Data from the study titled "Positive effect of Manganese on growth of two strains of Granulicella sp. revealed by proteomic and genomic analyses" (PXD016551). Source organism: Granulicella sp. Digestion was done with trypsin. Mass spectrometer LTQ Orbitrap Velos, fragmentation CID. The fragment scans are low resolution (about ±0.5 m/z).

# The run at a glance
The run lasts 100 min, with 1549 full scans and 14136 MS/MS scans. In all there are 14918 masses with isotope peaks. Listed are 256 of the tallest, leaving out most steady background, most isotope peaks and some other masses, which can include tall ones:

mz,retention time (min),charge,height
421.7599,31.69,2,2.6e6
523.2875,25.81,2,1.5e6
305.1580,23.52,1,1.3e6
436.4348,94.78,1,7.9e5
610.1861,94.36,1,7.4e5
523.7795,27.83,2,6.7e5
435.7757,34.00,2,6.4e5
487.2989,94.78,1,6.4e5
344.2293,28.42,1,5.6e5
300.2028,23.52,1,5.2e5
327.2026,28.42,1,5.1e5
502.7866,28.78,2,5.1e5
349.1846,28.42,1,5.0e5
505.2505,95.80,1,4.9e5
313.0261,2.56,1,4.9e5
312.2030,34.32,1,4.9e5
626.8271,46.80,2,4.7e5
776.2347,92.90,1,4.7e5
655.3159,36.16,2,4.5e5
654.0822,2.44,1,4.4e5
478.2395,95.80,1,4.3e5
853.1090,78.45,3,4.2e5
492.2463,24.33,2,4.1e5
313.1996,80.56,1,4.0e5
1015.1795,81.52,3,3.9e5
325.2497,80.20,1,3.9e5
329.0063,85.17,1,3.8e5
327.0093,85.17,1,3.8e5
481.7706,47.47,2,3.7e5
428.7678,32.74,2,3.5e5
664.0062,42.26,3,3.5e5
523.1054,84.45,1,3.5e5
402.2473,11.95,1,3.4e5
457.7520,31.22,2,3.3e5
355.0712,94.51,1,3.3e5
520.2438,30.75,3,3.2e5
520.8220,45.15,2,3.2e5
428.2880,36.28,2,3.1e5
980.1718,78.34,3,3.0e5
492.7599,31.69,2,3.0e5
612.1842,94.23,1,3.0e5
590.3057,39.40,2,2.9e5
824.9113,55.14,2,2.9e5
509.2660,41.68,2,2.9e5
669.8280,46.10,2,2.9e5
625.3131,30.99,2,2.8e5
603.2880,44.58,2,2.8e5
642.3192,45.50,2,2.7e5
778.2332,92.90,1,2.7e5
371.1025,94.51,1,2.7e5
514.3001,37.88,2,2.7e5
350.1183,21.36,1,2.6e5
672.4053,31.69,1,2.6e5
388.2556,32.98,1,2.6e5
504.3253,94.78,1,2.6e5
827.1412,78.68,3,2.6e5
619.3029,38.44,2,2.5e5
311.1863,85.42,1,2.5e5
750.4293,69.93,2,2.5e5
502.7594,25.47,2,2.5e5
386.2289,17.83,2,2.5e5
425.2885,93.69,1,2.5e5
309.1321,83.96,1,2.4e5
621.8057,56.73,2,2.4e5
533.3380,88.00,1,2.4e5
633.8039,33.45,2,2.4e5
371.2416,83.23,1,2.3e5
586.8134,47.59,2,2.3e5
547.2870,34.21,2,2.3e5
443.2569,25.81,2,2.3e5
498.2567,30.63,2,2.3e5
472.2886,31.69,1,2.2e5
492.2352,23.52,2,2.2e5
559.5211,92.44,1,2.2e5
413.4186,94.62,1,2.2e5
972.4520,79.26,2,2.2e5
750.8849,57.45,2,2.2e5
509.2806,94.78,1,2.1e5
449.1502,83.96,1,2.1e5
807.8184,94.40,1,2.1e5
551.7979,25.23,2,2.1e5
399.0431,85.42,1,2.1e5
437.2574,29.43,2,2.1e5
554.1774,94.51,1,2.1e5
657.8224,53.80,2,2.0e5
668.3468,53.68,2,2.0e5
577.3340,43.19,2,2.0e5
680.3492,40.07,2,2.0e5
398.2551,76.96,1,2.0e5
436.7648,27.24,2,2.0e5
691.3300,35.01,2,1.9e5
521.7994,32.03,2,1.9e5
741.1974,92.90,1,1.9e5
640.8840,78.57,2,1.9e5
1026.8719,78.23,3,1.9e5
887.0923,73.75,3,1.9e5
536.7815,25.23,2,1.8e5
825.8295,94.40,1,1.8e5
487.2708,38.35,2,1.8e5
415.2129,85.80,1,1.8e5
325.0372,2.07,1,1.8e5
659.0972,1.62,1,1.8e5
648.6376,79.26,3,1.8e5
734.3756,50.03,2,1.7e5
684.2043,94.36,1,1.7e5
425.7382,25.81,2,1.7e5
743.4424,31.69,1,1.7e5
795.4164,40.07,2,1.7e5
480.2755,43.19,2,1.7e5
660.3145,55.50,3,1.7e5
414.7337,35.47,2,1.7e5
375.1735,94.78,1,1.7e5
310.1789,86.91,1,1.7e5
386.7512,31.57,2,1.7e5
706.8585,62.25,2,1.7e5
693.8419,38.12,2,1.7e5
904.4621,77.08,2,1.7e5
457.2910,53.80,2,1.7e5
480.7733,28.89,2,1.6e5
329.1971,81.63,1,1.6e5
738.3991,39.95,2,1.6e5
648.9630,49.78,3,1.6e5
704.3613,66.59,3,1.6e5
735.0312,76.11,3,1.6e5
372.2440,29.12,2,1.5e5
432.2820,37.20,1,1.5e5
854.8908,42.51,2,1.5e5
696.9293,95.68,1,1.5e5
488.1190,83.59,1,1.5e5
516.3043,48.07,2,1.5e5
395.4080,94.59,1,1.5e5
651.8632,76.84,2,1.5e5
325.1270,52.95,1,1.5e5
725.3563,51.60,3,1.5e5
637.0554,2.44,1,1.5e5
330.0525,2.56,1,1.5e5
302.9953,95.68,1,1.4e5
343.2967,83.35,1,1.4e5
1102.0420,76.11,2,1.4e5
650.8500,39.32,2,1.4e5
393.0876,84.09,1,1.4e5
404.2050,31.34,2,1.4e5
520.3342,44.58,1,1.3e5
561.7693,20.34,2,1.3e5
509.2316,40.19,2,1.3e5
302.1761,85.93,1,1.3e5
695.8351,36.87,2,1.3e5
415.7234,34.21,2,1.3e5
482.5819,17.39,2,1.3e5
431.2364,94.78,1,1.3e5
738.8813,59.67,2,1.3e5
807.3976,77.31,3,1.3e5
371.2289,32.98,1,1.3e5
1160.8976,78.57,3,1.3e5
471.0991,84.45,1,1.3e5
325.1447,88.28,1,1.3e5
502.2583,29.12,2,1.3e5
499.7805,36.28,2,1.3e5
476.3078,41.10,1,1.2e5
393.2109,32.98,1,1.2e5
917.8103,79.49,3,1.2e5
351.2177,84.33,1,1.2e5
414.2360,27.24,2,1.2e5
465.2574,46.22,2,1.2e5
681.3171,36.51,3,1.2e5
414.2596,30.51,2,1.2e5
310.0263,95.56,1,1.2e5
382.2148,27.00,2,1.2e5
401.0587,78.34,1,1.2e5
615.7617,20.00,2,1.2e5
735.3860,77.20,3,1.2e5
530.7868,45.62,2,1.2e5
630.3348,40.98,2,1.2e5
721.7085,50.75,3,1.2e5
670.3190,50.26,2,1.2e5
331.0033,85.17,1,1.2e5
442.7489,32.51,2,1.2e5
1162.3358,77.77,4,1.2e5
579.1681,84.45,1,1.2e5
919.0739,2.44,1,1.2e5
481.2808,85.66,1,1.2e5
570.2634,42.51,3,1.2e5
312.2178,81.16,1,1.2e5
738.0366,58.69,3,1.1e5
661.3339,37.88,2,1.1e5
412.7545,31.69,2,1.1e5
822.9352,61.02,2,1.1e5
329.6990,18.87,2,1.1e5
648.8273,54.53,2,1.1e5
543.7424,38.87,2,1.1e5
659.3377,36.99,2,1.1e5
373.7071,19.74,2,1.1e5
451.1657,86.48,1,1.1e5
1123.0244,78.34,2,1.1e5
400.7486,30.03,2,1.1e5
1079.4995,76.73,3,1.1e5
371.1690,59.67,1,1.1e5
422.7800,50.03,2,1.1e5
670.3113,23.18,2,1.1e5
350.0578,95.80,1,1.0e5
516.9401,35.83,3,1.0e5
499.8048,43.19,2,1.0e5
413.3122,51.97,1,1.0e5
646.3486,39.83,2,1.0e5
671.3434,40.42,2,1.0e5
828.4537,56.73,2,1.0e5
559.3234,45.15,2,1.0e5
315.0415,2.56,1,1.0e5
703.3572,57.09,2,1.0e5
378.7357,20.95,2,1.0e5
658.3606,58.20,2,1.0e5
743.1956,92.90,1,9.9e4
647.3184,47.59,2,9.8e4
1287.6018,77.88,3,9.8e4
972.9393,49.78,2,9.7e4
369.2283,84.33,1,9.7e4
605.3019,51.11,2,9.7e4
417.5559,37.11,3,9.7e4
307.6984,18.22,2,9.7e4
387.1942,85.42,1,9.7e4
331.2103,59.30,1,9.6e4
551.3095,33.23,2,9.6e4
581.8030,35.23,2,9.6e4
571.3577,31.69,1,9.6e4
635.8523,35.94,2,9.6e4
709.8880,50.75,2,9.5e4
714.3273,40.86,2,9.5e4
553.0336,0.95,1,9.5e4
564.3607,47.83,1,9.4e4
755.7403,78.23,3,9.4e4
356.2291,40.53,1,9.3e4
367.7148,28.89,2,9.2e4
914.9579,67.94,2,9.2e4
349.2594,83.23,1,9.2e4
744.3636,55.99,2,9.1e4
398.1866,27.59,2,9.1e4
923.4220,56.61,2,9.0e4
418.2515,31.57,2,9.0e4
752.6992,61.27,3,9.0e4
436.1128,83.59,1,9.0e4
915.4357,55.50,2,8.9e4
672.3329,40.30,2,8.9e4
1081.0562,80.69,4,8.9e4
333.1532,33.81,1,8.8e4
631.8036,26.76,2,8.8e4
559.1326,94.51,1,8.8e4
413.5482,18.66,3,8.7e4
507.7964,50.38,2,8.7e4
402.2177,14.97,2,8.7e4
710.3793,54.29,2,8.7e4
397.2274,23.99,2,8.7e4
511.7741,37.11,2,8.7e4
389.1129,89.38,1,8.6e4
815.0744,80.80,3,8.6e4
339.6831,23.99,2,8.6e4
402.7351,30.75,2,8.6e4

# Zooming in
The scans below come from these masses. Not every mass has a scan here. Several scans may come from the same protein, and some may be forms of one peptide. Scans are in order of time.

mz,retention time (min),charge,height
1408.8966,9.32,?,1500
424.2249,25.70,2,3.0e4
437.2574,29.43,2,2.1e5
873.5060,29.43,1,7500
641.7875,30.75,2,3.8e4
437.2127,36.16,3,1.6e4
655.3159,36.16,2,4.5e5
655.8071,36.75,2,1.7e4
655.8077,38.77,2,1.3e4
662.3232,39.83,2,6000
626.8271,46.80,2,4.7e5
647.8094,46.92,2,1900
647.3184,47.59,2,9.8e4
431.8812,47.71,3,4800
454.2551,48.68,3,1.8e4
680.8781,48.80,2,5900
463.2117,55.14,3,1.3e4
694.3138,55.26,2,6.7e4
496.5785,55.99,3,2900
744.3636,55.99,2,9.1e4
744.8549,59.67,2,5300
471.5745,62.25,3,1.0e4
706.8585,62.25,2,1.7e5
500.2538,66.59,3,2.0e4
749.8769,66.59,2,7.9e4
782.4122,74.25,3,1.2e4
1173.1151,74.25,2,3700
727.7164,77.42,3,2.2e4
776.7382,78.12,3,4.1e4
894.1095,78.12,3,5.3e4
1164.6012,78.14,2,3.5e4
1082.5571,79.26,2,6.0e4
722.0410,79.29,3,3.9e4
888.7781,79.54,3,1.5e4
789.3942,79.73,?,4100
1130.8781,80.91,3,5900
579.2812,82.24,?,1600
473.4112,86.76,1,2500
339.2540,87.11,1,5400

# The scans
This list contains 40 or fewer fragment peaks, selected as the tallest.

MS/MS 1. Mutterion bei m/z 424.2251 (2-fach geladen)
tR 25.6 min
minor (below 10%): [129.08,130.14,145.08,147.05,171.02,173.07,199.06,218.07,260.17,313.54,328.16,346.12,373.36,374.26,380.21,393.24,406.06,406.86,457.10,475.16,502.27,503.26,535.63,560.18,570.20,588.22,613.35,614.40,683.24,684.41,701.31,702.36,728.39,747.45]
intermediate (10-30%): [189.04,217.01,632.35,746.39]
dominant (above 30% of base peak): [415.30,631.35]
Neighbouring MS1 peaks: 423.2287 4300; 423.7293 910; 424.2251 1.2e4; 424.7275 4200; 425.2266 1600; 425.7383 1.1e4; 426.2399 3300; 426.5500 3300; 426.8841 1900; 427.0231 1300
Rank 1: TDEEILK, probability 0.99
Protein: DNA-directed RNA polymerase subunit beta (rpoB, A0A4Q0T5U3, Granulicella sibirica)
What each peak is:
631.35  y5+
415.30  precursor-H2O++
632.35  y5+ isotope
217.01  b2+
746.39  y6+
189.04  a2+
502.27  y4+
260.17  y2+
701.31  b6+
373.36  y3+
747.45  y6+ isotope
147.05  y1+
683.24  b6-H2O+
588.22  b5+
129.08  y1-H2O+
346.12  b3+
457.10  b4-H2O+
570.20  b5-H2O+
475.16  b4+
613.35  y5-H2O+
503.26  y4+ isotope
199.06  b2-H2O+
684.41  b6-H2O+ isotope
702.36  b6+ isotope
374.26  y3+ isotope

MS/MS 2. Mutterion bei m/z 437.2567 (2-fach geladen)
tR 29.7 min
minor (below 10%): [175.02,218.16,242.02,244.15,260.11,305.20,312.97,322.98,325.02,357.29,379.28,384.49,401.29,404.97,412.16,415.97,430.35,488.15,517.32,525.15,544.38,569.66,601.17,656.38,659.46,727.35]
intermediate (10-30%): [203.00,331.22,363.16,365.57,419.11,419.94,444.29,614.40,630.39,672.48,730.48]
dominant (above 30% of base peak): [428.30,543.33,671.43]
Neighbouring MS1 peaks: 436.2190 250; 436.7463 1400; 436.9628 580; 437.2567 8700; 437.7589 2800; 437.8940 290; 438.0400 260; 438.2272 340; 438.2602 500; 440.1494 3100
Rank 1: DSGAVILAK, probability 0.99
Protein: DNA-directed RNA polymerase subunit beta (rpoB, A0A4Q0T5U3, Granulicella sibirica)
What each peak is:
428.30  precursor-H2O++
671.43  y7+
543.33  y5+
444.29  y4+
331.22  y3+
203.00  b2+
614.40  y6+
672.48  y7+ isotope
175.02  a2+
412.16  b5-H2O+
218.16  y2+
242.02  b3-H2O+
656.38  b7+
544.38  y5+ isotope
260.11  b3+
727.35  b8+

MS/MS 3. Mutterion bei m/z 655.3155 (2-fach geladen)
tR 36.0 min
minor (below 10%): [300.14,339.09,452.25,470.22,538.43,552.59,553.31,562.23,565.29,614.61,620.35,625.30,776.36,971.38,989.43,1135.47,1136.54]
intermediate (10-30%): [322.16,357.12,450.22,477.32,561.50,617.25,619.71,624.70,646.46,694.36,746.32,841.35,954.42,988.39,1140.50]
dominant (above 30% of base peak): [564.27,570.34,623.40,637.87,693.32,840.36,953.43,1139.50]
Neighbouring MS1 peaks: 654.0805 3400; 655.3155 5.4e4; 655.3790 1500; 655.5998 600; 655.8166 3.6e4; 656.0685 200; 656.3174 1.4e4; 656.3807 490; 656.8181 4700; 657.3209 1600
Rank 1: AVGELM(ox)ENQFR, probability 0.99
Protein: DNA-directed RNA polymerase subunit beta (rpoB, A0A4Q0T5U3, Granulicella sibirica)
What each peak is:
570.34  y9++
840.36  y6+
953.43  y7+
693.32  y5+
1139.50  y9+
564.27  y4+
477.32  y7++
322.16  y2+
841.35  y6+ isotope
954.42  y7+ isotope
1140.50  y9+ isotope
450.22  y3+
646.46  precursor-H2O++
694.36  y5+ isotope
617.25  b6+
988.39  b9+
746.32  b7+
619.71  y10++
357.12  b4+
470.22  b5+
971.38  b9-NH3+
1135.47  b10+
339.09  b4-H2O+
565.29  y4+ isotope
989.43  b9+ isotope
1136.54  b10+ isotope
452.25  b5-H2O+

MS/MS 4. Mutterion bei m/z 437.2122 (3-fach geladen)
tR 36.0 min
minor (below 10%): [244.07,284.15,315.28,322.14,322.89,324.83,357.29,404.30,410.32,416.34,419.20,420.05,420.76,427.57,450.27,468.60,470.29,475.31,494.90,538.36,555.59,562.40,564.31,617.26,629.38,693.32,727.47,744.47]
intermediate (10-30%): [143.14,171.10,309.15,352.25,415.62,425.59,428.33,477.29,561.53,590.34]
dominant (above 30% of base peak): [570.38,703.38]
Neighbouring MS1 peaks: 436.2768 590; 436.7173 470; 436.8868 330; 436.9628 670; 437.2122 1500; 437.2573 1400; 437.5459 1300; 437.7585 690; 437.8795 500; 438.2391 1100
The same neutral mass as scan 3, in a different charge state and at about the same time. Shared peaks include that scan's b5+, b6+, y2+, y3+, y4+, y5+, y7++ and y9++.
Rank 1: AVGELM(ox)ENQFR, probability 0.99
Protein: DNA-directed RNA polymerase subunit beta (rpoB, A0A4Q0T5U3, Granulicella sibirica)
What each peak is:
570.38  y9++
477.29  y7++
171.10  b2+
143.14  a2+
309.15  b6++
322.14  y2+
450.27  y3+
693.32  y5+
420.76  y6++
494.90  b9++
357.29  b4+
617.26  b6+
470.29  b5+
564.31  y4+

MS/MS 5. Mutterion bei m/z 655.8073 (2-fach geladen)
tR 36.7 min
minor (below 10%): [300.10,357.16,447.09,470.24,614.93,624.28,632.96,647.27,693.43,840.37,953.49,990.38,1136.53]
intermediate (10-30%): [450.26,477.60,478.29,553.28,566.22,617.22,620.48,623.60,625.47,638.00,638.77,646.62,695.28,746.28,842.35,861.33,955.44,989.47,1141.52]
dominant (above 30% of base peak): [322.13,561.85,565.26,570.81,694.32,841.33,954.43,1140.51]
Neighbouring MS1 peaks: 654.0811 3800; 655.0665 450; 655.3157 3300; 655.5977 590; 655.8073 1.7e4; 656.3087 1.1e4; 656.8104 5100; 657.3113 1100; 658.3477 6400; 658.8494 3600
Relative to scan 3, the neutral mass is about 0.98 Da heavier. The peaks in common include that scan's b4+, b5+, b6+, b7+, y2+, y3+ and y9++.
Rank 1: AVGELM(ox)EN(deam)QFR, probability 0.95
Protein: DNA-directed RNA polymerase subunit beta (rpoB, A0A4Q0T5U3, Granulicella sibirica)
What each peak is:
570.81  y9++
841.33  y6+
954.43  y7+
694.32  y5+
565.26  y4+
1140.51  y9+
561.85  y9-H2O++
322.13  y2+
1141.52  y9+ isotope
746.28  b7+
842.35  y6+ isotope
955.44  y7+ isotope
646.62  precursor-H2O++
617.22  b6+
450.26  y3+
620.48  y10++
861.33  b8+
989.47  b9+
695.28  y5+ isotope
566.22  y4+ isotope
470.24  b5+
1136.53  b10+
357.16  b4+
990.38  b9+ isotope

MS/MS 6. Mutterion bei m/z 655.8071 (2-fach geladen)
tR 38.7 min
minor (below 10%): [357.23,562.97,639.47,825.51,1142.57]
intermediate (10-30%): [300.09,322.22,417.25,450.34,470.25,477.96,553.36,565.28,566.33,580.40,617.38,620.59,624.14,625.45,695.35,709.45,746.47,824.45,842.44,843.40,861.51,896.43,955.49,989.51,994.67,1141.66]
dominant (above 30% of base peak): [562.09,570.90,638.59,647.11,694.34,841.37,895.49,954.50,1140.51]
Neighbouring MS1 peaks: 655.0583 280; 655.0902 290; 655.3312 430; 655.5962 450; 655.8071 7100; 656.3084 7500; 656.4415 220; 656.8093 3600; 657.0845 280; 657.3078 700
The same precursor as scan 5, but 2 min later. Recurring here: scan 5's y3+, y4+, y5+, y6+, y7+, y9+, y9++ and y10++.
Rank 1: AVGELM(ox)EN(deam)QFR, probability 0.95
Protein: DNA-directed RNA polymerase subunit beta (rpoB, A0A4Q0T5U3, Granulicella sibirica)
What each peak is:
570.90  y9++
841.37  y6+
954.50  y7+
694.34  y5+
647.11  precursor-H2O++
1140.51  y9+
842.44  y6+ isotope
477.96  y7++
1141.66  y9+ isotope
565.28  y4+
955.49  y7+ isotope
470.25  b5+
620.59  y10++
695.35  y5+ isotope
322.22  y2+
617.38  b6+
450.34  y3+
746.47  b7+
861.51  b8+
566.33  y4+ isotope
989.51  b9+
357.23  b4+

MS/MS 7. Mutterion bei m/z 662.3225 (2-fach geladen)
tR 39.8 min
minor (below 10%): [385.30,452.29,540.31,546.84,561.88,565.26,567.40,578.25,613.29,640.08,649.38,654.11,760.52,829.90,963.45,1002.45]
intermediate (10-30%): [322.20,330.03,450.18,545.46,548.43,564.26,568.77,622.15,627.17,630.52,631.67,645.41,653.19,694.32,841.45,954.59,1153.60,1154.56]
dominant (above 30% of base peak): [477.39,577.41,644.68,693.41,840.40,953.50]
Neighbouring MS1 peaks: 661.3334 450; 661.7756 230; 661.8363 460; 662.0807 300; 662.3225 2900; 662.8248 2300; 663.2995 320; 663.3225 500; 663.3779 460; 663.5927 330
Against scan 3, this peptide measures about 14.01 Da heavier. Recurring here: scan 3's y2+, y3+, y4+, y5+, y6+, y7+ and y7++. Moved by the same mass, divided by the ion's charge: scan 3's b7+ to 760.52, b9+ to 1002.45, y9+ to 1153.60, y9++ to 577.41, y10++ to 627.17.
Rank 1: AVGE(me)LM(ox)ENQFR, probability 0.90
Protein: DNA-directed RNA polymerase subunit beta (rpoB, A0A4Q0T5U3, Granulicella sibirica)
What each peak is:
577.41  y9++
840.40  y6+
953.50  y7+
693.41  y5+
477.39  y7++
653.19  precursor-H2O++
1153.60  y9+
322.20  y2+
564.26  y4+
1154.56  y9+ isotope
841.45  y6+ isotope
450.18  y3+
954.59  y7+ isotope
694.32  y5+ isotope
627.17  y10++
760.52  b7+
565.26  y4+ isotope
1002.45  b9+
613.29  b6-H2O+

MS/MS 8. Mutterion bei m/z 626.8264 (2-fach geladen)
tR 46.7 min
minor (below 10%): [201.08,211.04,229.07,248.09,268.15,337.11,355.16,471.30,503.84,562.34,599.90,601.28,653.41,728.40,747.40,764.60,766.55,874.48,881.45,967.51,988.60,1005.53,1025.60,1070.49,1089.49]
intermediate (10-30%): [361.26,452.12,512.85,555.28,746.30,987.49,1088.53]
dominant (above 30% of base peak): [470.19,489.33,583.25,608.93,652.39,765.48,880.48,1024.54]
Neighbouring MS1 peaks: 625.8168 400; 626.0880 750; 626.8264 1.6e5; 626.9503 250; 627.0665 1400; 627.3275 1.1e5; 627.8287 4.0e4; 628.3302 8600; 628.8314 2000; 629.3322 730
Rank 1: EVGSDIYQLTK, probability 0.99
Protein: DNA-directed RNA polymerase subunit beta (rpoB, A0A4Q0T5U3, Granulicella sibirica)
What each peak is:
652.39  y5+
1024.54  y9+
583.25  b6-H2O+
470.19  b5-H2O+
489.33  y4+
880.48  y7+
765.48  y6+
746.30  b7-H2O+
987.49  b9-H2O+
1088.53  b10-H2O+
361.26  y3+
512.85  y9++
248.09  y2+
653.41  y5+ isotope
1025.60  y9+ isotope
355.16  b4-H2O+
967.51  y8+
601.28  b6+
211.04  b2-H2O+
881.45  y7+ isotope
229.07  b2+
562.34  y10++
201.08  a2+
874.48  b8-H2O+
766.55  y6+ isotope
1005.53  b9+
268.15  b3-H2O+

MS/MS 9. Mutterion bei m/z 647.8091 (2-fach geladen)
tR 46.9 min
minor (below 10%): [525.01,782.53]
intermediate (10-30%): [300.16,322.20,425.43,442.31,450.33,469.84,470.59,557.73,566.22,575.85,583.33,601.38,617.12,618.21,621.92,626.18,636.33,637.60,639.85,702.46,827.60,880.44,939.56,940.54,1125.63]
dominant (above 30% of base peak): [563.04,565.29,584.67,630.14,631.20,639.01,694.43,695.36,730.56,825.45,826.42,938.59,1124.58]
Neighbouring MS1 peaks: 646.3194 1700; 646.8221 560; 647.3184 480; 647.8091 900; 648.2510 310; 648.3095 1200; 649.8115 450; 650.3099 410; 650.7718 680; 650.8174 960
Relative to scan 6, the neutral mass is about 16.00 Da lighter. Recurring here: scan 6's y2+, y3+, y4+ and y5+. Moved by the same mass, divided by the ion's charge: scan 6's b6+ to 601.38, b7+ to 730.56, y6+ to 825.45, y7+ to 938.59, y7++ to 469.84.
Rank 1: AVGELMEN(deam)QFR, probability 0.90 or AVGELMENQ(deam)FR, probability 0.10
The site of the modification is ambiguous.
Protein: DNA-directed RNA polymerase subunit beta (rpoB, A0A4Q0T5U3, Granulicella sibirica)
What each peak is (first sequence):
694.43  y5+
825.45  y6+
565.29  y4+
639.01  precursor-H2O++
938.59  y7+
826.42  y6+ isotope
695.36  y5+ isotope
563.04  y9++
1124.58  y9+
730.56  b7+
566.22  y4+ isotope
601.38  b6+
939.56  y7+ isotope
322.20  y2+
442.31  a5+
1125.63  y9+ isotope
583.33  b6-H2O+
450.33  y3+
469.84  y7++
702.46  a7+

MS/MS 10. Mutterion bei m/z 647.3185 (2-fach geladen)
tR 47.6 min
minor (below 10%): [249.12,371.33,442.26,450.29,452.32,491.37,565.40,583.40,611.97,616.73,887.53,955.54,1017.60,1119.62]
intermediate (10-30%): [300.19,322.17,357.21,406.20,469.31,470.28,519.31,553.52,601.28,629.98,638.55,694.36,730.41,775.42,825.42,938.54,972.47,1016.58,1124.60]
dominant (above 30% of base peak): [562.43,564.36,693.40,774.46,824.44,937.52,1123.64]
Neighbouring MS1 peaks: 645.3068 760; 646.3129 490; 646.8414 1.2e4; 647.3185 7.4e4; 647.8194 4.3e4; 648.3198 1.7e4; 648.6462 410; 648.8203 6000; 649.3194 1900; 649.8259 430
Relative to scan 9, this peptide measures about 0.98 Da lighter. Recurring here: that scan's b6+, b7+, y2+ and y3+.
Rank 1: AVGELMENQFR, probability 0.99
Protein: DNA-directed RNA polymerase subunit beta (rpoB, A0A4Q0T5U3, Granulicella sibirica)
What each peak is:
824.44  y6+
693.40  y5+
937.52  y7+
564.36  y4+
1123.64  y9+
562.43  y9++
825.42  y6+ isotope
601.28  b6+
322.17  y2+
938.54  y7+ isotope
694.36  y5+ isotope
1124.60  y9+ isotope
638.55  precursor-H2O++
470.28  b5+
553.52  y9-H2O++
730.41  b7+
469.31  y7++
357.21  b4+
972.47  b9+
450.29  y3+
442.26  a5+
1119.62  b10+
955.54  b9-NH3+
565.40  y4+ isotope
583.40  b6-H2O+
452.32  b5-H2O+
611.97  y10++

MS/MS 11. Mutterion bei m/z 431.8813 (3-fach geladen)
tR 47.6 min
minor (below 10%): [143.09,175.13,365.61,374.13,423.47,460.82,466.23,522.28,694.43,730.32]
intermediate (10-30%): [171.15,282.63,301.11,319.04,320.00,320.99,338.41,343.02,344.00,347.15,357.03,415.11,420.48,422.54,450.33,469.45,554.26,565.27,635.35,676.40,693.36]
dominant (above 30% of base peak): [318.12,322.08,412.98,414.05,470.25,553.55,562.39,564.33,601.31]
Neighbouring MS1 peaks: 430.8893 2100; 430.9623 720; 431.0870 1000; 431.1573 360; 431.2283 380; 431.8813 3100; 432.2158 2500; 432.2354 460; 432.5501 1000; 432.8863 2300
The same neutral mass as scan 10, at another charge and at about the same time. Shared peaks include scan 10's b6+, b7+, y2+, y3+, y4+, y5+, y7++ and y9++.
Rank 1: AVGELMENQFR, probability 0.99
Protein: DNA-directed RNA polymerase subunit beta (rpoB, A0A4Q0T5U3, Granulicella sibirica)
What each peak is:
562.39  y9++
322.08  y2+
412.98  y6++
564.33  y4+
470.25  b5+
601.31  b6+
347.15  y5++
693.36  y5+
469.45  y7++
171.15  b2+
282.63  y4++
301.11  b6++
450.33  y3+
565.27  y4+ isotope
365.61  b7++
730.32  b7+
143.09  a2+
175.13  y1+
694.43  y5+ isotope

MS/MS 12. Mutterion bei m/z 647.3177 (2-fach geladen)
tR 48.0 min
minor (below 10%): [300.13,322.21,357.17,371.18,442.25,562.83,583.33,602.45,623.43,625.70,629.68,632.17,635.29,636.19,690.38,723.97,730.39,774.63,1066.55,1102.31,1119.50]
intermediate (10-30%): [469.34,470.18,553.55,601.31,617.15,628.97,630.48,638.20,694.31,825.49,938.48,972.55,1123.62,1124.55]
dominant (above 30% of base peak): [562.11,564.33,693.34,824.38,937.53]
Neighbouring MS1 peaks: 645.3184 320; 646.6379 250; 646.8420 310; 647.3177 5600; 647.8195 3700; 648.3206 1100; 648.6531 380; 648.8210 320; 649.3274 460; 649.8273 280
Same neutral mass as scan 11, at another charge and at about the same time. The peaks in common include scan 11's b5+, b6+, b7+, y2+, y4+, y5+, y7++ and y9++.
Rank 1: AVGELMENQFR, probability 0.99
Protein: DNA-directed RNA polymerase subunit beta (rpoB, A0A4Q0T5U3, Granulicella sibirica)
What each peak is:
824.38  y6+
937.53  y7+
693.34  y5+
564.33  y4+
562.11  y9++
1123.62  y9+
638.20  precursor-H2O++
825.49  y6+ isotope
694.31  y5+ isotope
938.48  y7+ isotope
601.31  b6+
470.18  b5+
1124.55  y9+ isotope
469.34  y7++
972.55  b9+
322.21  y2+
583.33  b6-H2O+
357.17  b4+
602.45  b6+ isotope
730.39  b7+
1119.50  b10+
442.25  a5+
1066.55  y8+

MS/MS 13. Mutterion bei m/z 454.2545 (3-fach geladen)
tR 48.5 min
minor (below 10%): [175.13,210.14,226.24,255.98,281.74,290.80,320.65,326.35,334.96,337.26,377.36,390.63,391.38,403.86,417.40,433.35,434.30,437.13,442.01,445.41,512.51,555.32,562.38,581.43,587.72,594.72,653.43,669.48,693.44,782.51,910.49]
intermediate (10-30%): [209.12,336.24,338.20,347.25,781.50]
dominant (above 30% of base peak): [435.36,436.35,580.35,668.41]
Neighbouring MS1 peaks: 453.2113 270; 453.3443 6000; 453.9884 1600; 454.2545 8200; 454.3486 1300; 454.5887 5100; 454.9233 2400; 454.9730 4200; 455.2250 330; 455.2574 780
Rank 1: KPEEALIEIYR, probability 0.99
Protein: DNA-directed RNA polymerase subunit beta (rpoB, A0A4Q0T5U3, Granulicella sibirica)
What each peak is:
668.41  b6+
580.35  y4+
347.25  y5++
209.12  b2-NH3+
781.50  b7+
338.20  y2+
391.38  b7++
693.44  y5+
512.51  b9++
581.43  y4+ isotope
175.13  y1+
555.32  b5+
226.24  b2+
669.48  b6+ isotope
334.96  b6++
562.38  y4-H2O+
782.51  b7+ isotope
910.49  b8+
434.30  y3-NH3+
290.80  y4++
433.35  y3-H2O+

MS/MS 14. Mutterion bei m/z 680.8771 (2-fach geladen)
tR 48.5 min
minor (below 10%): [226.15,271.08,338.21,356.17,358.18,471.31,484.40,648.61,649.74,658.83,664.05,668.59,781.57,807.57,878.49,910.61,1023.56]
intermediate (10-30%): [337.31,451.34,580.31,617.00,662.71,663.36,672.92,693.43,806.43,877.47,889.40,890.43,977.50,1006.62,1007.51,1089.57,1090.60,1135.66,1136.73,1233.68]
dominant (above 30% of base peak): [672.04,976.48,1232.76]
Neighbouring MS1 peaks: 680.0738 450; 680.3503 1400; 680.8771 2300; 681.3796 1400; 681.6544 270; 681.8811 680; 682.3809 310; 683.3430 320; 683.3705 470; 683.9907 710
The same neutral mass as scan 13, in a different charge state and at about the same time. The peaks in common include that scan's b2+, b6+, b7+, b8+, y4+ and y5+.
Rank 1: KPEEALIEIYR, probability 0.99
Protein: DNA-directed RNA polymerase subunit beta (rpoB, A0A4Q0T5U3, Granulicella sibirica)
What each peak is:
672.04  precursor-H2O++
1232.76  y10+
1006.62  y8+
617.00  y10++
1135.66  y9+
877.47  y7+
1233.68  y10+ isotope
451.34  y3+
580.31  y4+
1007.51  y8+ isotope
1136.73  y9+ isotope
337.31  b3-H2O+
806.43  y6+
693.43  y5+
878.49  y7+ isotope
910.61  b8+
807.57  y6+ isotope
1023.56  b9+
781.57  b7+
668.59  b6+
226.15  b2+
484.40  b4+

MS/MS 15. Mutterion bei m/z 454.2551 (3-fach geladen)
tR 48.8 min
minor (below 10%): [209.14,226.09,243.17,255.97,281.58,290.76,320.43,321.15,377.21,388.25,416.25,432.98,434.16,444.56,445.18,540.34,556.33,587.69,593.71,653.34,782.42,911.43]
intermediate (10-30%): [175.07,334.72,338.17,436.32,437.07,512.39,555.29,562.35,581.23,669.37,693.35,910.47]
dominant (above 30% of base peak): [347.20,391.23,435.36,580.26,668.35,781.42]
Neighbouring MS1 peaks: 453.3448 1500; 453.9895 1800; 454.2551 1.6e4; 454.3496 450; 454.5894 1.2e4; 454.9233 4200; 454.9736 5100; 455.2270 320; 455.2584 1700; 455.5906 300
The same precursor as scan 13 and at about the same time. Recurring here: that scan's b8+, b9++, y1+, y2+, y4+, y4++, y5+ and y5++.
Rank 1: KPEEALIEIYR, probability 0.99
Protein: DNA-directed RNA polymerase subunit beta (rpoB, A0A4Q0T5U3, Granulicella sibirica)
What each peak is:
668.35  b6+
580.26  y4+
347.20  y5++
391.23  b7++
781.42  b7+
338.17  y2+
512.39  b9++
555.29  b5+
693.35  y5+
175.07  y1+
581.23  y4+ isotope
669.37  b6+ isotope
334.72  b6++
910.47  b8+
562.35  y4-H2O+
782.42  b7+ isotope
290.76  y4++
434.16  y3-NH3+
209.14  b2-NH3+
226.09  b2+
321.15  y2-NH3+
556.33  b5+ isotope
911.43  b8+ isotope
593.71  b10++

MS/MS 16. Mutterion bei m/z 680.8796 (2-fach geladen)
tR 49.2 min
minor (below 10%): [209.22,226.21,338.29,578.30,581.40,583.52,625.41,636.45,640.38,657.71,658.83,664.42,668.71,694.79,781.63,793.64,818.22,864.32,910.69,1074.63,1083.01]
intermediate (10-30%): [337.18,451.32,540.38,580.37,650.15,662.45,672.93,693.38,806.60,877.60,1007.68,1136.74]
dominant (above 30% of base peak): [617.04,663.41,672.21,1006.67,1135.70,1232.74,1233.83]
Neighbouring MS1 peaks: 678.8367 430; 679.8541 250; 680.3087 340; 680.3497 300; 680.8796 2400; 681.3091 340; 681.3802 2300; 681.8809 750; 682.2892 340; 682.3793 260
The same neutral mass as scan 15, in a different charge state and at about the same time. Shared peaks include that scan's b2+, b7+, b8+, y4+ and y5+.
Rank 1: KPEEALIEIYR, probability 0.99
Protein: DNA-directed RNA polymerase subunit beta (rpoB, A0A4Q0T5U3, Granulicella sibirica)
What each peak is:
672.21  precursor-H2O++
1232.74  y10+
617.04  y10++
1006.67  y8+
1135.70  y9+
1233.83  y10+ isotope
693.38  y5+
877.60  y7+
1007.68  y8+ isotope
451.32  y3+
337.18  b3-H2O+
806.60  y6+
580.37  y4+
1136.74  y9+ isotope
338.29  y2+ or b3-NH3+
226.21  b2+
781.63  b7+
209.22  b2-NH3+
910.69  b8+

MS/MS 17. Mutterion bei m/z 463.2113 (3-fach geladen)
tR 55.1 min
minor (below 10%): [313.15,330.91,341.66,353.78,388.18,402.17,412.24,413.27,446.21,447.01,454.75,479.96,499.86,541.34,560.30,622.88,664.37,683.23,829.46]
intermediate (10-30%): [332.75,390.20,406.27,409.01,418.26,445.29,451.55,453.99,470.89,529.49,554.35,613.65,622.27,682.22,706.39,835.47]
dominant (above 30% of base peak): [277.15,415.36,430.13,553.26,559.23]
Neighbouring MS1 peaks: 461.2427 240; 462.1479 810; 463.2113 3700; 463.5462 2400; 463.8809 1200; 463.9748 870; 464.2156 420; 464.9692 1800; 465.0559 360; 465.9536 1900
Rank 1: GSWVEFEYDQK, probability 0.99
Protein: DNA-directed RNA polymerase subunit beta (rpoB, A0A4Q0T5U3, Granulicella sibirica)
What each peak is:
553.26  y4+
415.36  y6++
559.23  b5+
430.13  b4+
277.15  y4++
622.27  y9++
406.27  y6-H2O++
554.35  y4+ isotope
390.20  y3+
418.26  b7++
706.39  b6+
332.75  y5-H2O++
682.22  y5+
529.49  y8++
470.89  y7-H2O++
835.47  b7+
341.66  y5++
829.46  y6+
479.96  y7++
402.17  a4+
313.15  b3-H2O+
412.24  b4-H2O+
353.78  b6++
683.23  y5+ isotope
560.30  b5+ isotope
664.37  y5-H2O+
499.86  b8++

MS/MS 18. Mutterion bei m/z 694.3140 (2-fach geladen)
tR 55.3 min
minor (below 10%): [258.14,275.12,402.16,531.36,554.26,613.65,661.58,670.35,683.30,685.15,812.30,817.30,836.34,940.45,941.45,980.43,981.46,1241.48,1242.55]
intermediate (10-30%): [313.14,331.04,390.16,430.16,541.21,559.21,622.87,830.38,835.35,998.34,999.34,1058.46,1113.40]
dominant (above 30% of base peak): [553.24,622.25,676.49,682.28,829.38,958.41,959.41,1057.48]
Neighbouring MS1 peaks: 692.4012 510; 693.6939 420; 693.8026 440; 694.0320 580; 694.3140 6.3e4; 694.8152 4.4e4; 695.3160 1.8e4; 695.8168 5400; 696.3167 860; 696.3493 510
Same neutral mass as scan 17, at another charge and at about the same time. The peaks in common include scan 17's b4+, b5+, b7+, y3+, y4+, y5+, y6+ and y9++.
Rank 1: GSWVEFEYDQK, probability 0.99
Protein: DNA-directed RNA polymerase subunit beta (rpoB, A0A4Q0T5U3, Granulicella sibirica)
What each peak is:
958.41  y7+
829.38  y6+
682.28  y5+
553.24  y4+
959.41  y7+ isotope
1057.48  y8+
622.25  y9++
559.21  b5+
830.38  y6+ isotope
313.14  b3-H2O+
998.34  b8+
430.16  b4+
835.35  b7+
390.16  y3+
541.21  b5-H2O+
999.34  b8+ isotope
1113.40  b9+
331.04  b3+
1058.46  y8+ isotope
685.15  precursor-H2O++
1241.48  b10+
817.30  b7-H2O+
402.16  a4+
940.45  y7-H2O+
980.43  b8-H2O+
812.30  y6-NH3+
258.14  y2-NH3+
275.12  y2+
531.36  a5+
836.34  b7+ isotope
554.26  y4+ isotope
683.30  y5+ isotope
1242.55  b10+ isotope
981.46  b8-H2O+ isotope

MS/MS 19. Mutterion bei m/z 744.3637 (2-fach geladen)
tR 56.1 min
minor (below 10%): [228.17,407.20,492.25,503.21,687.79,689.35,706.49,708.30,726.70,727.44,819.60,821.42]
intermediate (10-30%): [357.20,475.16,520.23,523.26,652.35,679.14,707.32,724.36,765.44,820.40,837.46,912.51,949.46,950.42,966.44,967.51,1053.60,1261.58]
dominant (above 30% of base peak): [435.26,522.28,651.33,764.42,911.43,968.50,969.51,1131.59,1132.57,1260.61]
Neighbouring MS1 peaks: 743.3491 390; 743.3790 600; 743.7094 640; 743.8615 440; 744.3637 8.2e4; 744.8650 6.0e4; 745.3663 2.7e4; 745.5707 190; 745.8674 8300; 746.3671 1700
Rank 1: INEYGFIESPYR, probability 0.99
Protein: DNA-directed RNA polymerase subunit beta (rpoB, A0A4Q0T5U3, Granulicella sibirica)
What each peak is:
968.50  y8+
522.28  y4+
651.33  y5+
764.42  y6+
1131.59  y9+
969.51  y8+ isotope
1260.61  y10+
911.43  y7+
1132.57  y9+ isotope
435.26  y3+
966.44  b8+
724.36  b6+
820.40  b7-NH3+
765.44  y6+ isotope
652.35  y5+ isotope
707.32  b6-NH3+
523.26  y4+ isotope
357.20  b3+
837.46  b7+
949.46  b8-NH3+
1261.58  y10+ isotope
912.51  y7+ isotope
520.23  b4+
967.51  b8+ isotope
1053.60  b9+
950.42  b8-NH3+ isotope
687.79  y11++
492.25  a4+
503.21  b4-NH3+
819.60  b7-H2O+
821.42  b7-NH3+ isotope
708.30  b6-NH3+ isotope
706.49  b6-H2O+
228.17  b2+

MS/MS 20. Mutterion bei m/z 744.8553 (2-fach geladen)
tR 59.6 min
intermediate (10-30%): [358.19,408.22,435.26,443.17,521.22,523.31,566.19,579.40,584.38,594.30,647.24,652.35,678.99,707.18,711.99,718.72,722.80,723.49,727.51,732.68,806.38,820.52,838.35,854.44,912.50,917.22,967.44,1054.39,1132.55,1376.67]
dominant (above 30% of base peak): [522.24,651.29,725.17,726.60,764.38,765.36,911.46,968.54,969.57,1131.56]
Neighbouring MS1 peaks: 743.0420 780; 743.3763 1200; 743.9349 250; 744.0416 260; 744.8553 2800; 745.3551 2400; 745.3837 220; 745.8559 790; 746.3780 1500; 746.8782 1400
Against scan 19, this peptide measures about 0.98 Da heavier. Shared peaks include that scan's y3+, y4+, y5+, y6+, y7+, y8+ and y9+.
Rank 1: IN(deam)EYGFIESPYR, probability 0.95
Protein: DNA-directed RNA polymerase subunit beta (rpoB, A0A4Q0T5U3, Granulicella sibirica)
What each peak is:
968.54  y8+
522.24  y4+
651.29  y5+
764.38  y6+
1131.56  y9+
969.57  y8+ isotope
725.17  b6+
911.46  y7+
765.36  y6+ isotope
967.44  b8+
912.50  y7+ isotope
1132.55  y9+ isotope
435.26  y3+
523.31  y4+ isotope
652.35  y5+ isotope
566.19  y9++
838.35  b7+
521.22  b4+
358.19  b3+
1054.39  b9+

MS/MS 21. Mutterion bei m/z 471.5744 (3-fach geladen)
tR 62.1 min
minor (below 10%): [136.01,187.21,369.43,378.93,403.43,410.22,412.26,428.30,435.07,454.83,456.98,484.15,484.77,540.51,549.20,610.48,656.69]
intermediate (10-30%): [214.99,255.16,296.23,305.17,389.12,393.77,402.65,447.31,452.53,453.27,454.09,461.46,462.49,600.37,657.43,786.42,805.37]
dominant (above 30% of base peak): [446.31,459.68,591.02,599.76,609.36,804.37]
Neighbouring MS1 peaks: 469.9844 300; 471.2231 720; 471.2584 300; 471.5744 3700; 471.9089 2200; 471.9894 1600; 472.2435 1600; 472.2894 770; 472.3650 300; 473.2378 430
Rank 1: TLTPEDFYGTIR, probability 0.99
Protein: DNA-directed RNA polymerase subunit beta (rpoB, A0A4Q0T5U3, Granulicella sibirica)
What each peak is:
446.31  y4+
591.02  y10-H2O++
804.37  b7+
599.76  y10++
609.36  y5+
305.17  y5++
657.43  b6+
786.42  b7-H2O+
214.99  b2+
447.31  y4+ isotope
389.12  y3+
805.37  b7+ isotope
402.65  b7++
393.77  b7-H2O++
187.21  a2+
428.30  y4-H2O+
378.93  y6++
549.20  y9++
484.15  b8++
136.01  immonium Y
610.48  y5+ isotope
656.69  y11++
540.51  y9-H2O++

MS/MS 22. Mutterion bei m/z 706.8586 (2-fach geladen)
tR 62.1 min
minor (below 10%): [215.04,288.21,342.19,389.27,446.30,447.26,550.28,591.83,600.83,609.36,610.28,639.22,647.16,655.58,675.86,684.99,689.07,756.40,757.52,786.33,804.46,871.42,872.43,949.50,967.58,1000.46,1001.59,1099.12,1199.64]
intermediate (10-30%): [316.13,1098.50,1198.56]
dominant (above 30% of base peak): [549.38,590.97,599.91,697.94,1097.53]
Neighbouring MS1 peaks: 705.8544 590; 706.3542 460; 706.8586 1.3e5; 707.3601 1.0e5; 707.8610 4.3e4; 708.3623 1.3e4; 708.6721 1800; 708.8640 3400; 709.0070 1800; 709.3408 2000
Same neutral mass as scan 21, in a different charge state and at about the same time. The peaks in common include scan 21's b2+, b7+, y3+, y4+, y5+, y9++ and y10++.
Rank 1: TLTPEDFYGTIR, probability 0.99
Protein: DNA-directed RNA polymerase subunit beta (rpoB, A0A4Q0T5U3, Granulicella sibirica)
What each peak is:
599.91  y10++
549.38  y9++
1097.53  y9+
590.97  y10-H2O++
697.94  precursor-H2O++
1098.50  y9+ isotope
1198.56  y10+
316.13  b3+
1199.64  y10+ isotope
446.30  y4+
871.42  y7+
609.36  y5+
1000.46  y8+
756.40  y6+
215.04  b2+
1001.59  y8+ isotope
872.43  y7+ isotope
967.58  b8+
949.50  b8-H2O+
757.52  y6+ isotope
610.28  y5+ isotope
786.33  b7-H2O+
804.46  b7+
447.26  y4+ isotope
389.27  y3+

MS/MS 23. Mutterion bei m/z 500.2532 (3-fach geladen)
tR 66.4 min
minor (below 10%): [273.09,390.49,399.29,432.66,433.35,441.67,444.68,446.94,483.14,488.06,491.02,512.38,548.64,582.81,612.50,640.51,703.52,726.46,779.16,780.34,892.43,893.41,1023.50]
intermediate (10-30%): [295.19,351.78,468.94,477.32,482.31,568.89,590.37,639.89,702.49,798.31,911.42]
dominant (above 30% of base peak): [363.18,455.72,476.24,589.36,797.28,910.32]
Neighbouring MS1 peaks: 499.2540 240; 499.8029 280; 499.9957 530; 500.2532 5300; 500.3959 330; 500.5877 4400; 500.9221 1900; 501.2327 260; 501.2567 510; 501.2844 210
Rank 1: GYNFEDAILISEK, probability 0.99
Protein: DNA-directed RNA polymerase subunit beta (rpoB, A0A4Q0T5U3, Granulicella sibirica)
What each peak is:
589.36  y5+
476.24  y4+
797.28  b7+
910.32  b8+
363.18  y3+
455.72  b8++
568.89  b10++
295.19  y5++
639.89  y11++
590.37  y5+ isotope
351.78  y6++
798.31  b7+ isotope
911.42  b8+ isotope
482.31  b4+
477.32  y4+ isotope
702.49  y6+
893.41  b8-NH3+
446.94  b8-H2O++
1023.50  b9+
399.29  b7++
612.50  b11++
582.81  y10++
512.38  b9++
892.43  b8-H2O+
726.46  b6+
444.68  y8++
703.52  y6+ isotope

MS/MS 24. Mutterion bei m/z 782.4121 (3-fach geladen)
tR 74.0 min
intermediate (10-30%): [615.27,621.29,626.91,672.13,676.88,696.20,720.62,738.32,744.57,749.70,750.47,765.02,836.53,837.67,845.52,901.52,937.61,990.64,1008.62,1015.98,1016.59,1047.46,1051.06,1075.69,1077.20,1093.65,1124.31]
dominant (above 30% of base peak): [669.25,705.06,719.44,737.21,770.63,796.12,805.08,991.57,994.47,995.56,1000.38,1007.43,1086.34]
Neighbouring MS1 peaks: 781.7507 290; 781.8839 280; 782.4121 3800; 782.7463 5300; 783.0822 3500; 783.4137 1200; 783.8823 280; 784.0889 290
Rank 1: QSVPLLVAEAPFVGTGM(ox)EGVTAR, probability 0.90
Protein: DNA-directed RNA polymerase subunit beta (rpoB, A0A4Q0T5U3, Granulicella sibirica)
What each peak is:
994.47  y10+
1000.38  b20++
669.25  y13++
705.06  y14++ or b14++
1086.34  b22++
995.56  y10+ isotope
805.08  y16++
719.44  b7-H2O+
937.61  b9+
676.88  b13++
1077.20  b22-H2O++
626.91  b12++
836.53  y8+
1015.98  y20++
990.64  b10-H2O+
1093.65  y11+

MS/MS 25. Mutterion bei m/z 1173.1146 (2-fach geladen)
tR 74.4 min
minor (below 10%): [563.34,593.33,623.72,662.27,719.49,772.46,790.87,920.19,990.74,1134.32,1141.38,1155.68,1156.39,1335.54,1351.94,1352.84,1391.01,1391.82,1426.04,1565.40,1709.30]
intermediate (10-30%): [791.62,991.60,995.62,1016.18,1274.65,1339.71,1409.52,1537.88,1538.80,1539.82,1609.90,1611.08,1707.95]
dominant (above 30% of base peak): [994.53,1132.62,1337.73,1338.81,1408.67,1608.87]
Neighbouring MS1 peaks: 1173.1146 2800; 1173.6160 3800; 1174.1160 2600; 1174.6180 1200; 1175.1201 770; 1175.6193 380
Rank 1: QSVPLLVAEAPFVGTGM(ox)EGVTAR, probability 0.90
Protein: DNA-directed RNA polymerase subunit beta (rpoB, A0A4Q0T5U3, Granulicella sibirica)
What each peak is:
1337.73  y13+
1338.81  y13+ isotope
1608.87  y16+
1408.67  y14+
994.53  y10+
1609.90  y16+ isotope
1707.95  y17+
1538.80  y15+ isotope
991.60  b10-NH3+
1537.88  y15+
1016.18  y20++
1409.52  y14+ isotope
791.62  b8-NH3+
1351.94  b13+
1352.84  b13+ isotope
990.74  b10-H2O+
1391.01  b14-H2O+
719.49  b7-H2O+

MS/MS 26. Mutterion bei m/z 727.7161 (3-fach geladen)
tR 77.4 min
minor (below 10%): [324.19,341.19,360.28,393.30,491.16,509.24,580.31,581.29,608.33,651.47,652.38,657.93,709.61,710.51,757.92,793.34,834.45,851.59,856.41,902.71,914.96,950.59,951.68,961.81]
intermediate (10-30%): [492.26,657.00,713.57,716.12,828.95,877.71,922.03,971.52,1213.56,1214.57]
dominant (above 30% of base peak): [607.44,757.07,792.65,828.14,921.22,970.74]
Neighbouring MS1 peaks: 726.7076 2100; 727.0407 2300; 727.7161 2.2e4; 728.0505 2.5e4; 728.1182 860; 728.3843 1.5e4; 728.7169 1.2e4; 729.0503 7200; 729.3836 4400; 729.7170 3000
Rank 1: QLVSVAASLVPFLEHDDANR, probability 0.99
Protein: DNA-directed RNA polymerase subunit beta (rpoB, A0A4Q0T5U3, Granulicella sibirica)
What each peak is:
828.14  y15++
921.22  y17++
970.74  y18++
792.65  y14++
607.44  y10++
757.07  y13++
657.00  y11++
1213.56  y10+
877.71  y16++
713.57  y12++
1214.57  y10+ isotope
581.29  b6-NH3+
950.59  b10-H2O+
951.68  b10-H2O+ isotope
580.31  b6-H2O+
851.59  b9-H2O+
324.19  b3-NH3+
651.47  b7-H2O+
360.28  y3+
856.41  y7+
509.24  b5-H2O+
341.19  b3+

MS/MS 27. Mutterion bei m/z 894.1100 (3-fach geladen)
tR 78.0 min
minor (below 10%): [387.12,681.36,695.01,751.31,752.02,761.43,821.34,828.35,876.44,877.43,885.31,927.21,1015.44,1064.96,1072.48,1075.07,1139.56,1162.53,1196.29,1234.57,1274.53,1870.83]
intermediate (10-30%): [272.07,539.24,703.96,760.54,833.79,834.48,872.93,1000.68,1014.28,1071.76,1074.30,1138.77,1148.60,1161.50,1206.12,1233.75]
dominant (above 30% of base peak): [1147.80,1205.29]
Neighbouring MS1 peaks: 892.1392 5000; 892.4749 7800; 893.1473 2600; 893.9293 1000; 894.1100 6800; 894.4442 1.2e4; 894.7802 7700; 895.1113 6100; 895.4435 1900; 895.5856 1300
Rank 1: LRPGDPPTLDTATALFEGM(ox)FFDPR, probability 0.99
Protein: DNA-directed RNA polymerase subunit beta (rpoB, A0A4Q0T5U3, Granulicella sibirica)
What each peak is:
1205.29  b22++
1147.80  b21++
760.54  b15++
833.79  b16++
1014.28  y8+
703.96  b14++
1000.68  b19++
1074.30  b20++
272.07  y2+
834.48  b8+
1161.50  y9+
1071.76  y19++
1138.77  b21-H2O++
539.24  b5+
695.01  b14-H2O++
387.12  y3+
885.31  y7+
1162.53  y9+ isotope
681.36  y5+
1015.44  y8+ isotope
927.21  b18++
1274.53  y10+
828.35  y6+
1064.96  b20-H2O++

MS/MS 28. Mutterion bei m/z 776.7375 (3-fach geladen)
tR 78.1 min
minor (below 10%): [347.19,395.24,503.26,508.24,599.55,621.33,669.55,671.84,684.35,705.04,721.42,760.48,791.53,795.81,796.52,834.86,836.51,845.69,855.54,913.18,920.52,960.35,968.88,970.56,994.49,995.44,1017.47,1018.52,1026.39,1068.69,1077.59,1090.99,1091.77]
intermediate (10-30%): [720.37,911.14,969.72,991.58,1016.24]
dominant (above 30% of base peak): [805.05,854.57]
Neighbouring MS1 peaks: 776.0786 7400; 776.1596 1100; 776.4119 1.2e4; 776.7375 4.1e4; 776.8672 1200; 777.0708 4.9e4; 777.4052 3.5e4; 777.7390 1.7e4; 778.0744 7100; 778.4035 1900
Compared with scan 24, the neutral mass is about 17.02 Da lighter. Recurring here: scan 24's y8+, y10+, y13++, y16++ and y20++. Shifted by that mass, divided by the ion's charge: that scan's b9+ to 920.52, b22++ to 1077.59.
Rank 1: (pyro)-QSVPLLVAEAPFVGTGM(ox)EGVTAR, probability 0.99
Protein: DNA-directed RNA polymerase subunit beta (rpoB, A0A4Q0T5U3, Granulicella sibirica)
What each peak is:
805.05  y16++
854.57  y17++
1016.24  y20++
720.37  b7+
911.14  y18++
991.58  b10+ or b20++
669.55  y13++
621.33  b6+
705.04  y14++
508.24  b5+
1077.59  b22++
721.42  b7+ isotope
836.51  y8+
994.49  y10+
920.52  b9+
347.19  y3+
503.26  y5+
395.24  b4+
791.53  b8+

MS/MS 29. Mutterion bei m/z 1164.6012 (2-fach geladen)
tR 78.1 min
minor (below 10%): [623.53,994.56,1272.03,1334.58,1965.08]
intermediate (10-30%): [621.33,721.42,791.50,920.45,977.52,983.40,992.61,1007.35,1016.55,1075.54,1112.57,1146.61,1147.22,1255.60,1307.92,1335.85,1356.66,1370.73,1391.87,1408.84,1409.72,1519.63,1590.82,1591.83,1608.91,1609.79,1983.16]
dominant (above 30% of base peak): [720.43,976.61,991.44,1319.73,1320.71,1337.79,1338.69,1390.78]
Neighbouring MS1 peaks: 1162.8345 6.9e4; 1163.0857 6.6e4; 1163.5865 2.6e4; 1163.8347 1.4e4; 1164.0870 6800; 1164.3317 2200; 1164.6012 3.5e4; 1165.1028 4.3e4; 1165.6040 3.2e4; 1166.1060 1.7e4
Same neutral mass as scan 28, at another charge and at about the same time. Recurring here: that scan's b6+, b7+, b8+, b9+ and y10+.
Rank 1: (pyro)-QSVPLLVAEAPFVGTGM(ox)EGVTAR, probability 0.90
Protein: DNA-directed RNA polymerase subunit beta (rpoB, A0A4Q0T5U3, Granulicella sibirica)
What each peak is:
1337.79  y13+
991.44  b10+
1338.69  y13+ isotope
720.43  b7+
1591.83  y16-H2O+ isotope
1590.82  y16-H2O+
920.45  b9+
721.42  b7+ isotope
621.33  b6+
1408.84  y14+
1608.91  y16+
791.50  b8+
1409.72  y14+ isotope
1609.79  y16+ isotope
992.61  b10+ isotope
1075.54  y11-H2O+
1965.08  b20-NH3+
994.56  y10+
1334.58  b13+

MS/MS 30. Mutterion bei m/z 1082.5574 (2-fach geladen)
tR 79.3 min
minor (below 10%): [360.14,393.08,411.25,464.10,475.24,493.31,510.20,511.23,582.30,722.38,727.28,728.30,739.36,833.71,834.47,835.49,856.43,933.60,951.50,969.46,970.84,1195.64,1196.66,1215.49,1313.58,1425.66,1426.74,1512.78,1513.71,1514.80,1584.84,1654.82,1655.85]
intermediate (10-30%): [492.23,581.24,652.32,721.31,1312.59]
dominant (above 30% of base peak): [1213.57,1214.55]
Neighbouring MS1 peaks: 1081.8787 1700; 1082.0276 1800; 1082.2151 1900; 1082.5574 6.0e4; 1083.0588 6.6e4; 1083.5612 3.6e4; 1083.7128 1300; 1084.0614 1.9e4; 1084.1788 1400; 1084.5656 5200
Compared with scan 26, this peptide measures about 17.03 Da lighter. Shared peaks include scan 26's y3+, y7+ and y10+.
Rank 1: (pyro)-QLVSVAASLVPFLEHDDANR, probability 0.99
Protein: DNA-directed RNA polymerase subunit beta (rpoB, A0A4Q0T5U3, Granulicella sibirica)
What each peak is:
1213.57  y10+
1214.55  y10+ isotope
1312.59  y11+
581.24  b6+
652.32  b7+
492.23  b5-H2O+
721.31  b8-H2O+
834.47  b9-H2O+
1313.58  y11+ isotope
1512.78  y13+
1513.71  y13+ isotope
727.28  y6+
1425.66  y12+
510.20  b5+
393.08  b4-H2O+
582.30  b6+ isotope
951.50  b10+
739.36  b8+
856.43  y7+
1426.74  y12+ isotope
1655.85  y15+ isotope
1654.82  y15+
475.24  y4+
1195.64  b12+
969.46  y8+
360.14  y3+
933.60  b10-H2O+
411.25  b4+
728.30  y6+ isotope

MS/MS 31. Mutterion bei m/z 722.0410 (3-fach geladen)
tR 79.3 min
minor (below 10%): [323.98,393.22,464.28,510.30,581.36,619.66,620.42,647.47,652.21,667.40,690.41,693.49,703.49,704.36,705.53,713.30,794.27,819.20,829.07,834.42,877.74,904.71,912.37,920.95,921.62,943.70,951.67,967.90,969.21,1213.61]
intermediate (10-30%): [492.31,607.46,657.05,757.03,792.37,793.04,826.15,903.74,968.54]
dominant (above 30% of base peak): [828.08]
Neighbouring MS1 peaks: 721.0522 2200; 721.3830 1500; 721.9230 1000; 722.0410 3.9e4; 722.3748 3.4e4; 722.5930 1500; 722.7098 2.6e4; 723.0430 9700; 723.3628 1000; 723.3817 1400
Same neutral mass as scan 30, in a different charge state and at about the same time. Shared peaks include scan 30's b5+, b6+, b7+, b10+, y8+ and y10+.
Rank 1: (pyro)-QLVSVAASLVPFLEHDDANR, probability 0.90
Protein: DNA-directed RNA polymerase subunit beta (rpoB, A0A4Q0T5U3, Granulicella sibirica)
What each peak is:
828.08  y15++
657.05  y11++
757.03  y13++
792.37  y14++
607.46  y10++
492.31  b5-H2O+
920.95  y17++
652.21  b7+
877.74  y16++
834.42  b9-H2O+
581.36  b6+
704.36  y12-H2O++
969.21  y8+
393.22  b4-H2O+
510.30  b5+
713.30  y12++
1213.61  y10+
323.98  b3+
951.67  b10+

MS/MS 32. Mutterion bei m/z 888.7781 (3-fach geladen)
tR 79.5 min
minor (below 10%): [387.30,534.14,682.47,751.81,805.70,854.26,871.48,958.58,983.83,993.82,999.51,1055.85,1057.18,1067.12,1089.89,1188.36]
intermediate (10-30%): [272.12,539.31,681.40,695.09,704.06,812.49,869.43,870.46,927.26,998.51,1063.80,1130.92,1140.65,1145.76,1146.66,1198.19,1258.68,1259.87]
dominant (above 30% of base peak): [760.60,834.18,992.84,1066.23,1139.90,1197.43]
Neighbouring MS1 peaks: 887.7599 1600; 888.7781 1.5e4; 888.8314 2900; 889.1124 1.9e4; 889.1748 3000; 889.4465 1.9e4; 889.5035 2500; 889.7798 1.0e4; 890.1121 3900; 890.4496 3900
Relative to scan 27, this peptide measures about 16.00 Da lighter. The peaks in common include that scan's b5+, b14++, b15++, b16++, b18++, y2+, y3+ and y5+. Shifted by that mass, divided by the ion's charge: that scan's b19++ to 992.84, b20++ to 1066.23, b21++ to 1139.90, b22++ to 1197.43, y6+ to 812.49.
Rank 1: LRPGDPPTLDTATALFEGMFFDPR, probability 0.99
Protein: DNA-directed RNA polymerase subunit beta (rpoB, A0A4Q0T5U3, Granulicella sibirica)
What each peak is:
1197.43  b22++
1139.90  b21++
992.84  b19++
760.60  b15++
834.18  b16++
1066.23  b20++
869.43  y7+
1145.76  y9+ or b11-H2O+
704.06  b14++
681.40  y5+
272.12  y2+
998.51  y8+
927.26  b18++
695.09  b14-H2O++
539.31  b5+
870.46  y7+ isotope
1063.80  y19++
812.49  y6+
1258.68  y10+
1188.36  b22-H2O++
1057.18  b20-H2O++
751.81  y13++ or b15-H2O++
983.83  b19-H2O++
999.51  y8+ isotope
387.30  y3+
682.47  y5+ isotope

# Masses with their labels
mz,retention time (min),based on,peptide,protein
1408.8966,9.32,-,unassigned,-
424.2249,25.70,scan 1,TDEEILK,rpoB
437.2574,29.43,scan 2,DSGAVILAK,rpoB
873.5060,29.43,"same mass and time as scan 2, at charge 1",DSGAVILAK,rpoB
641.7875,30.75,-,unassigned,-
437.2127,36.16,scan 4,AVGELM(ox)ENQFR,rpoB
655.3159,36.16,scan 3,AVGELM(ox)ENQFR,rpoB
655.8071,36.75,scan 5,AVGELM(ox)EN(deam)QFR,rpoB
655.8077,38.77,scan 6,AVGELM(ox)EN(deam)QFR,rpoB
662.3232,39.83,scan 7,AVGE(me)LM(ox)ENQFR,rpoB
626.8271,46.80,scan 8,EVGSDIYQLTK,rpoB
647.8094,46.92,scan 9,AVGELMEN(deam)QFR (site uncertain),rpoB
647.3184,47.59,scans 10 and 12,AVGELMENQFR,rpoB
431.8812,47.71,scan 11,AVGELMENQFR,rpoB
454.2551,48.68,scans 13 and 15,KPEEALIEIYR,rpoB
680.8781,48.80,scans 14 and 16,KPEEALIEIYR,rpoB
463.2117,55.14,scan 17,GSWVEFEYDQK,rpoB
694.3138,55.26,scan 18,GSWVEFEYDQK,rpoB
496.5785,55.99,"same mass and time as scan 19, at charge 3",INEYGFIESPYR,rpoB
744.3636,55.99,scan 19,INEYGFIESPYR,rpoB
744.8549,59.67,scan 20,IN(deam)EYGFIESPYR,rpoB
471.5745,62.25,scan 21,TLTPEDFYGTIR,rpoB
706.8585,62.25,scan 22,TLTPEDFYGTIR,rpoB
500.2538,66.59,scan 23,GYNFEDAILISEK,rpoB
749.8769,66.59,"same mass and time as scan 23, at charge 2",GYNFEDAILISEK,rpoB
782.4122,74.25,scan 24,QSVPLLVAEAPFVGTGM(ox)EGVTAR,rpoB
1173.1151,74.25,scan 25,QSVPLLVAEAPFVGTGM(ox)EGVTAR,rpoB
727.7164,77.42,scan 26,QLVSVAASLVPFLEHDDANR,rpoB
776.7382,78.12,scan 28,(pyro)-QSVPLLVAEAPFVGTGM(ox)EGVTAR,rpoB
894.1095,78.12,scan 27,LRPGDPPTLDTATALFEGM(ox)FFDPR,rpoB
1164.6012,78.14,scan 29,(pyro)-QSVPLLVAEAPFVGTGM(ox)EGVTAR,rpoB
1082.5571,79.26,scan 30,(pyro)-QLVSVAASLVPFLEHDDANR,rpoB
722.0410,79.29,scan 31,(pyro)-QLVSVAASLVPFLEHDDANR,rpoB
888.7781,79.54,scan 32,LRPGDPPTLDTATALFEGMFFDPR,rpoB
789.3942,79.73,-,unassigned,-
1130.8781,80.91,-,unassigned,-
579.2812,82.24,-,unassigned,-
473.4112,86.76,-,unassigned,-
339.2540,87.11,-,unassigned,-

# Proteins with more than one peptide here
- Scans 1, 2, 3, 4, 5, 6, 7, 8, 9, 10, 11, 12, 13, 14, 15, 16, 17, 18, 19, 20, 21, 22, 23, 24, 25, 26, 27, 28, 29, 30, 31 and 32: 12 peptides of DNA-directed RNA polymerase subunit beta (rpoB, A0A4Q0T5U3, Granulicella sibirica). These scans cover residues 241-251, 277-283, 423-433, 435-458, 487-498, 523-533, 650-661, 770-789, 799-830, 859-869 and 923-935 of its 1490 residues.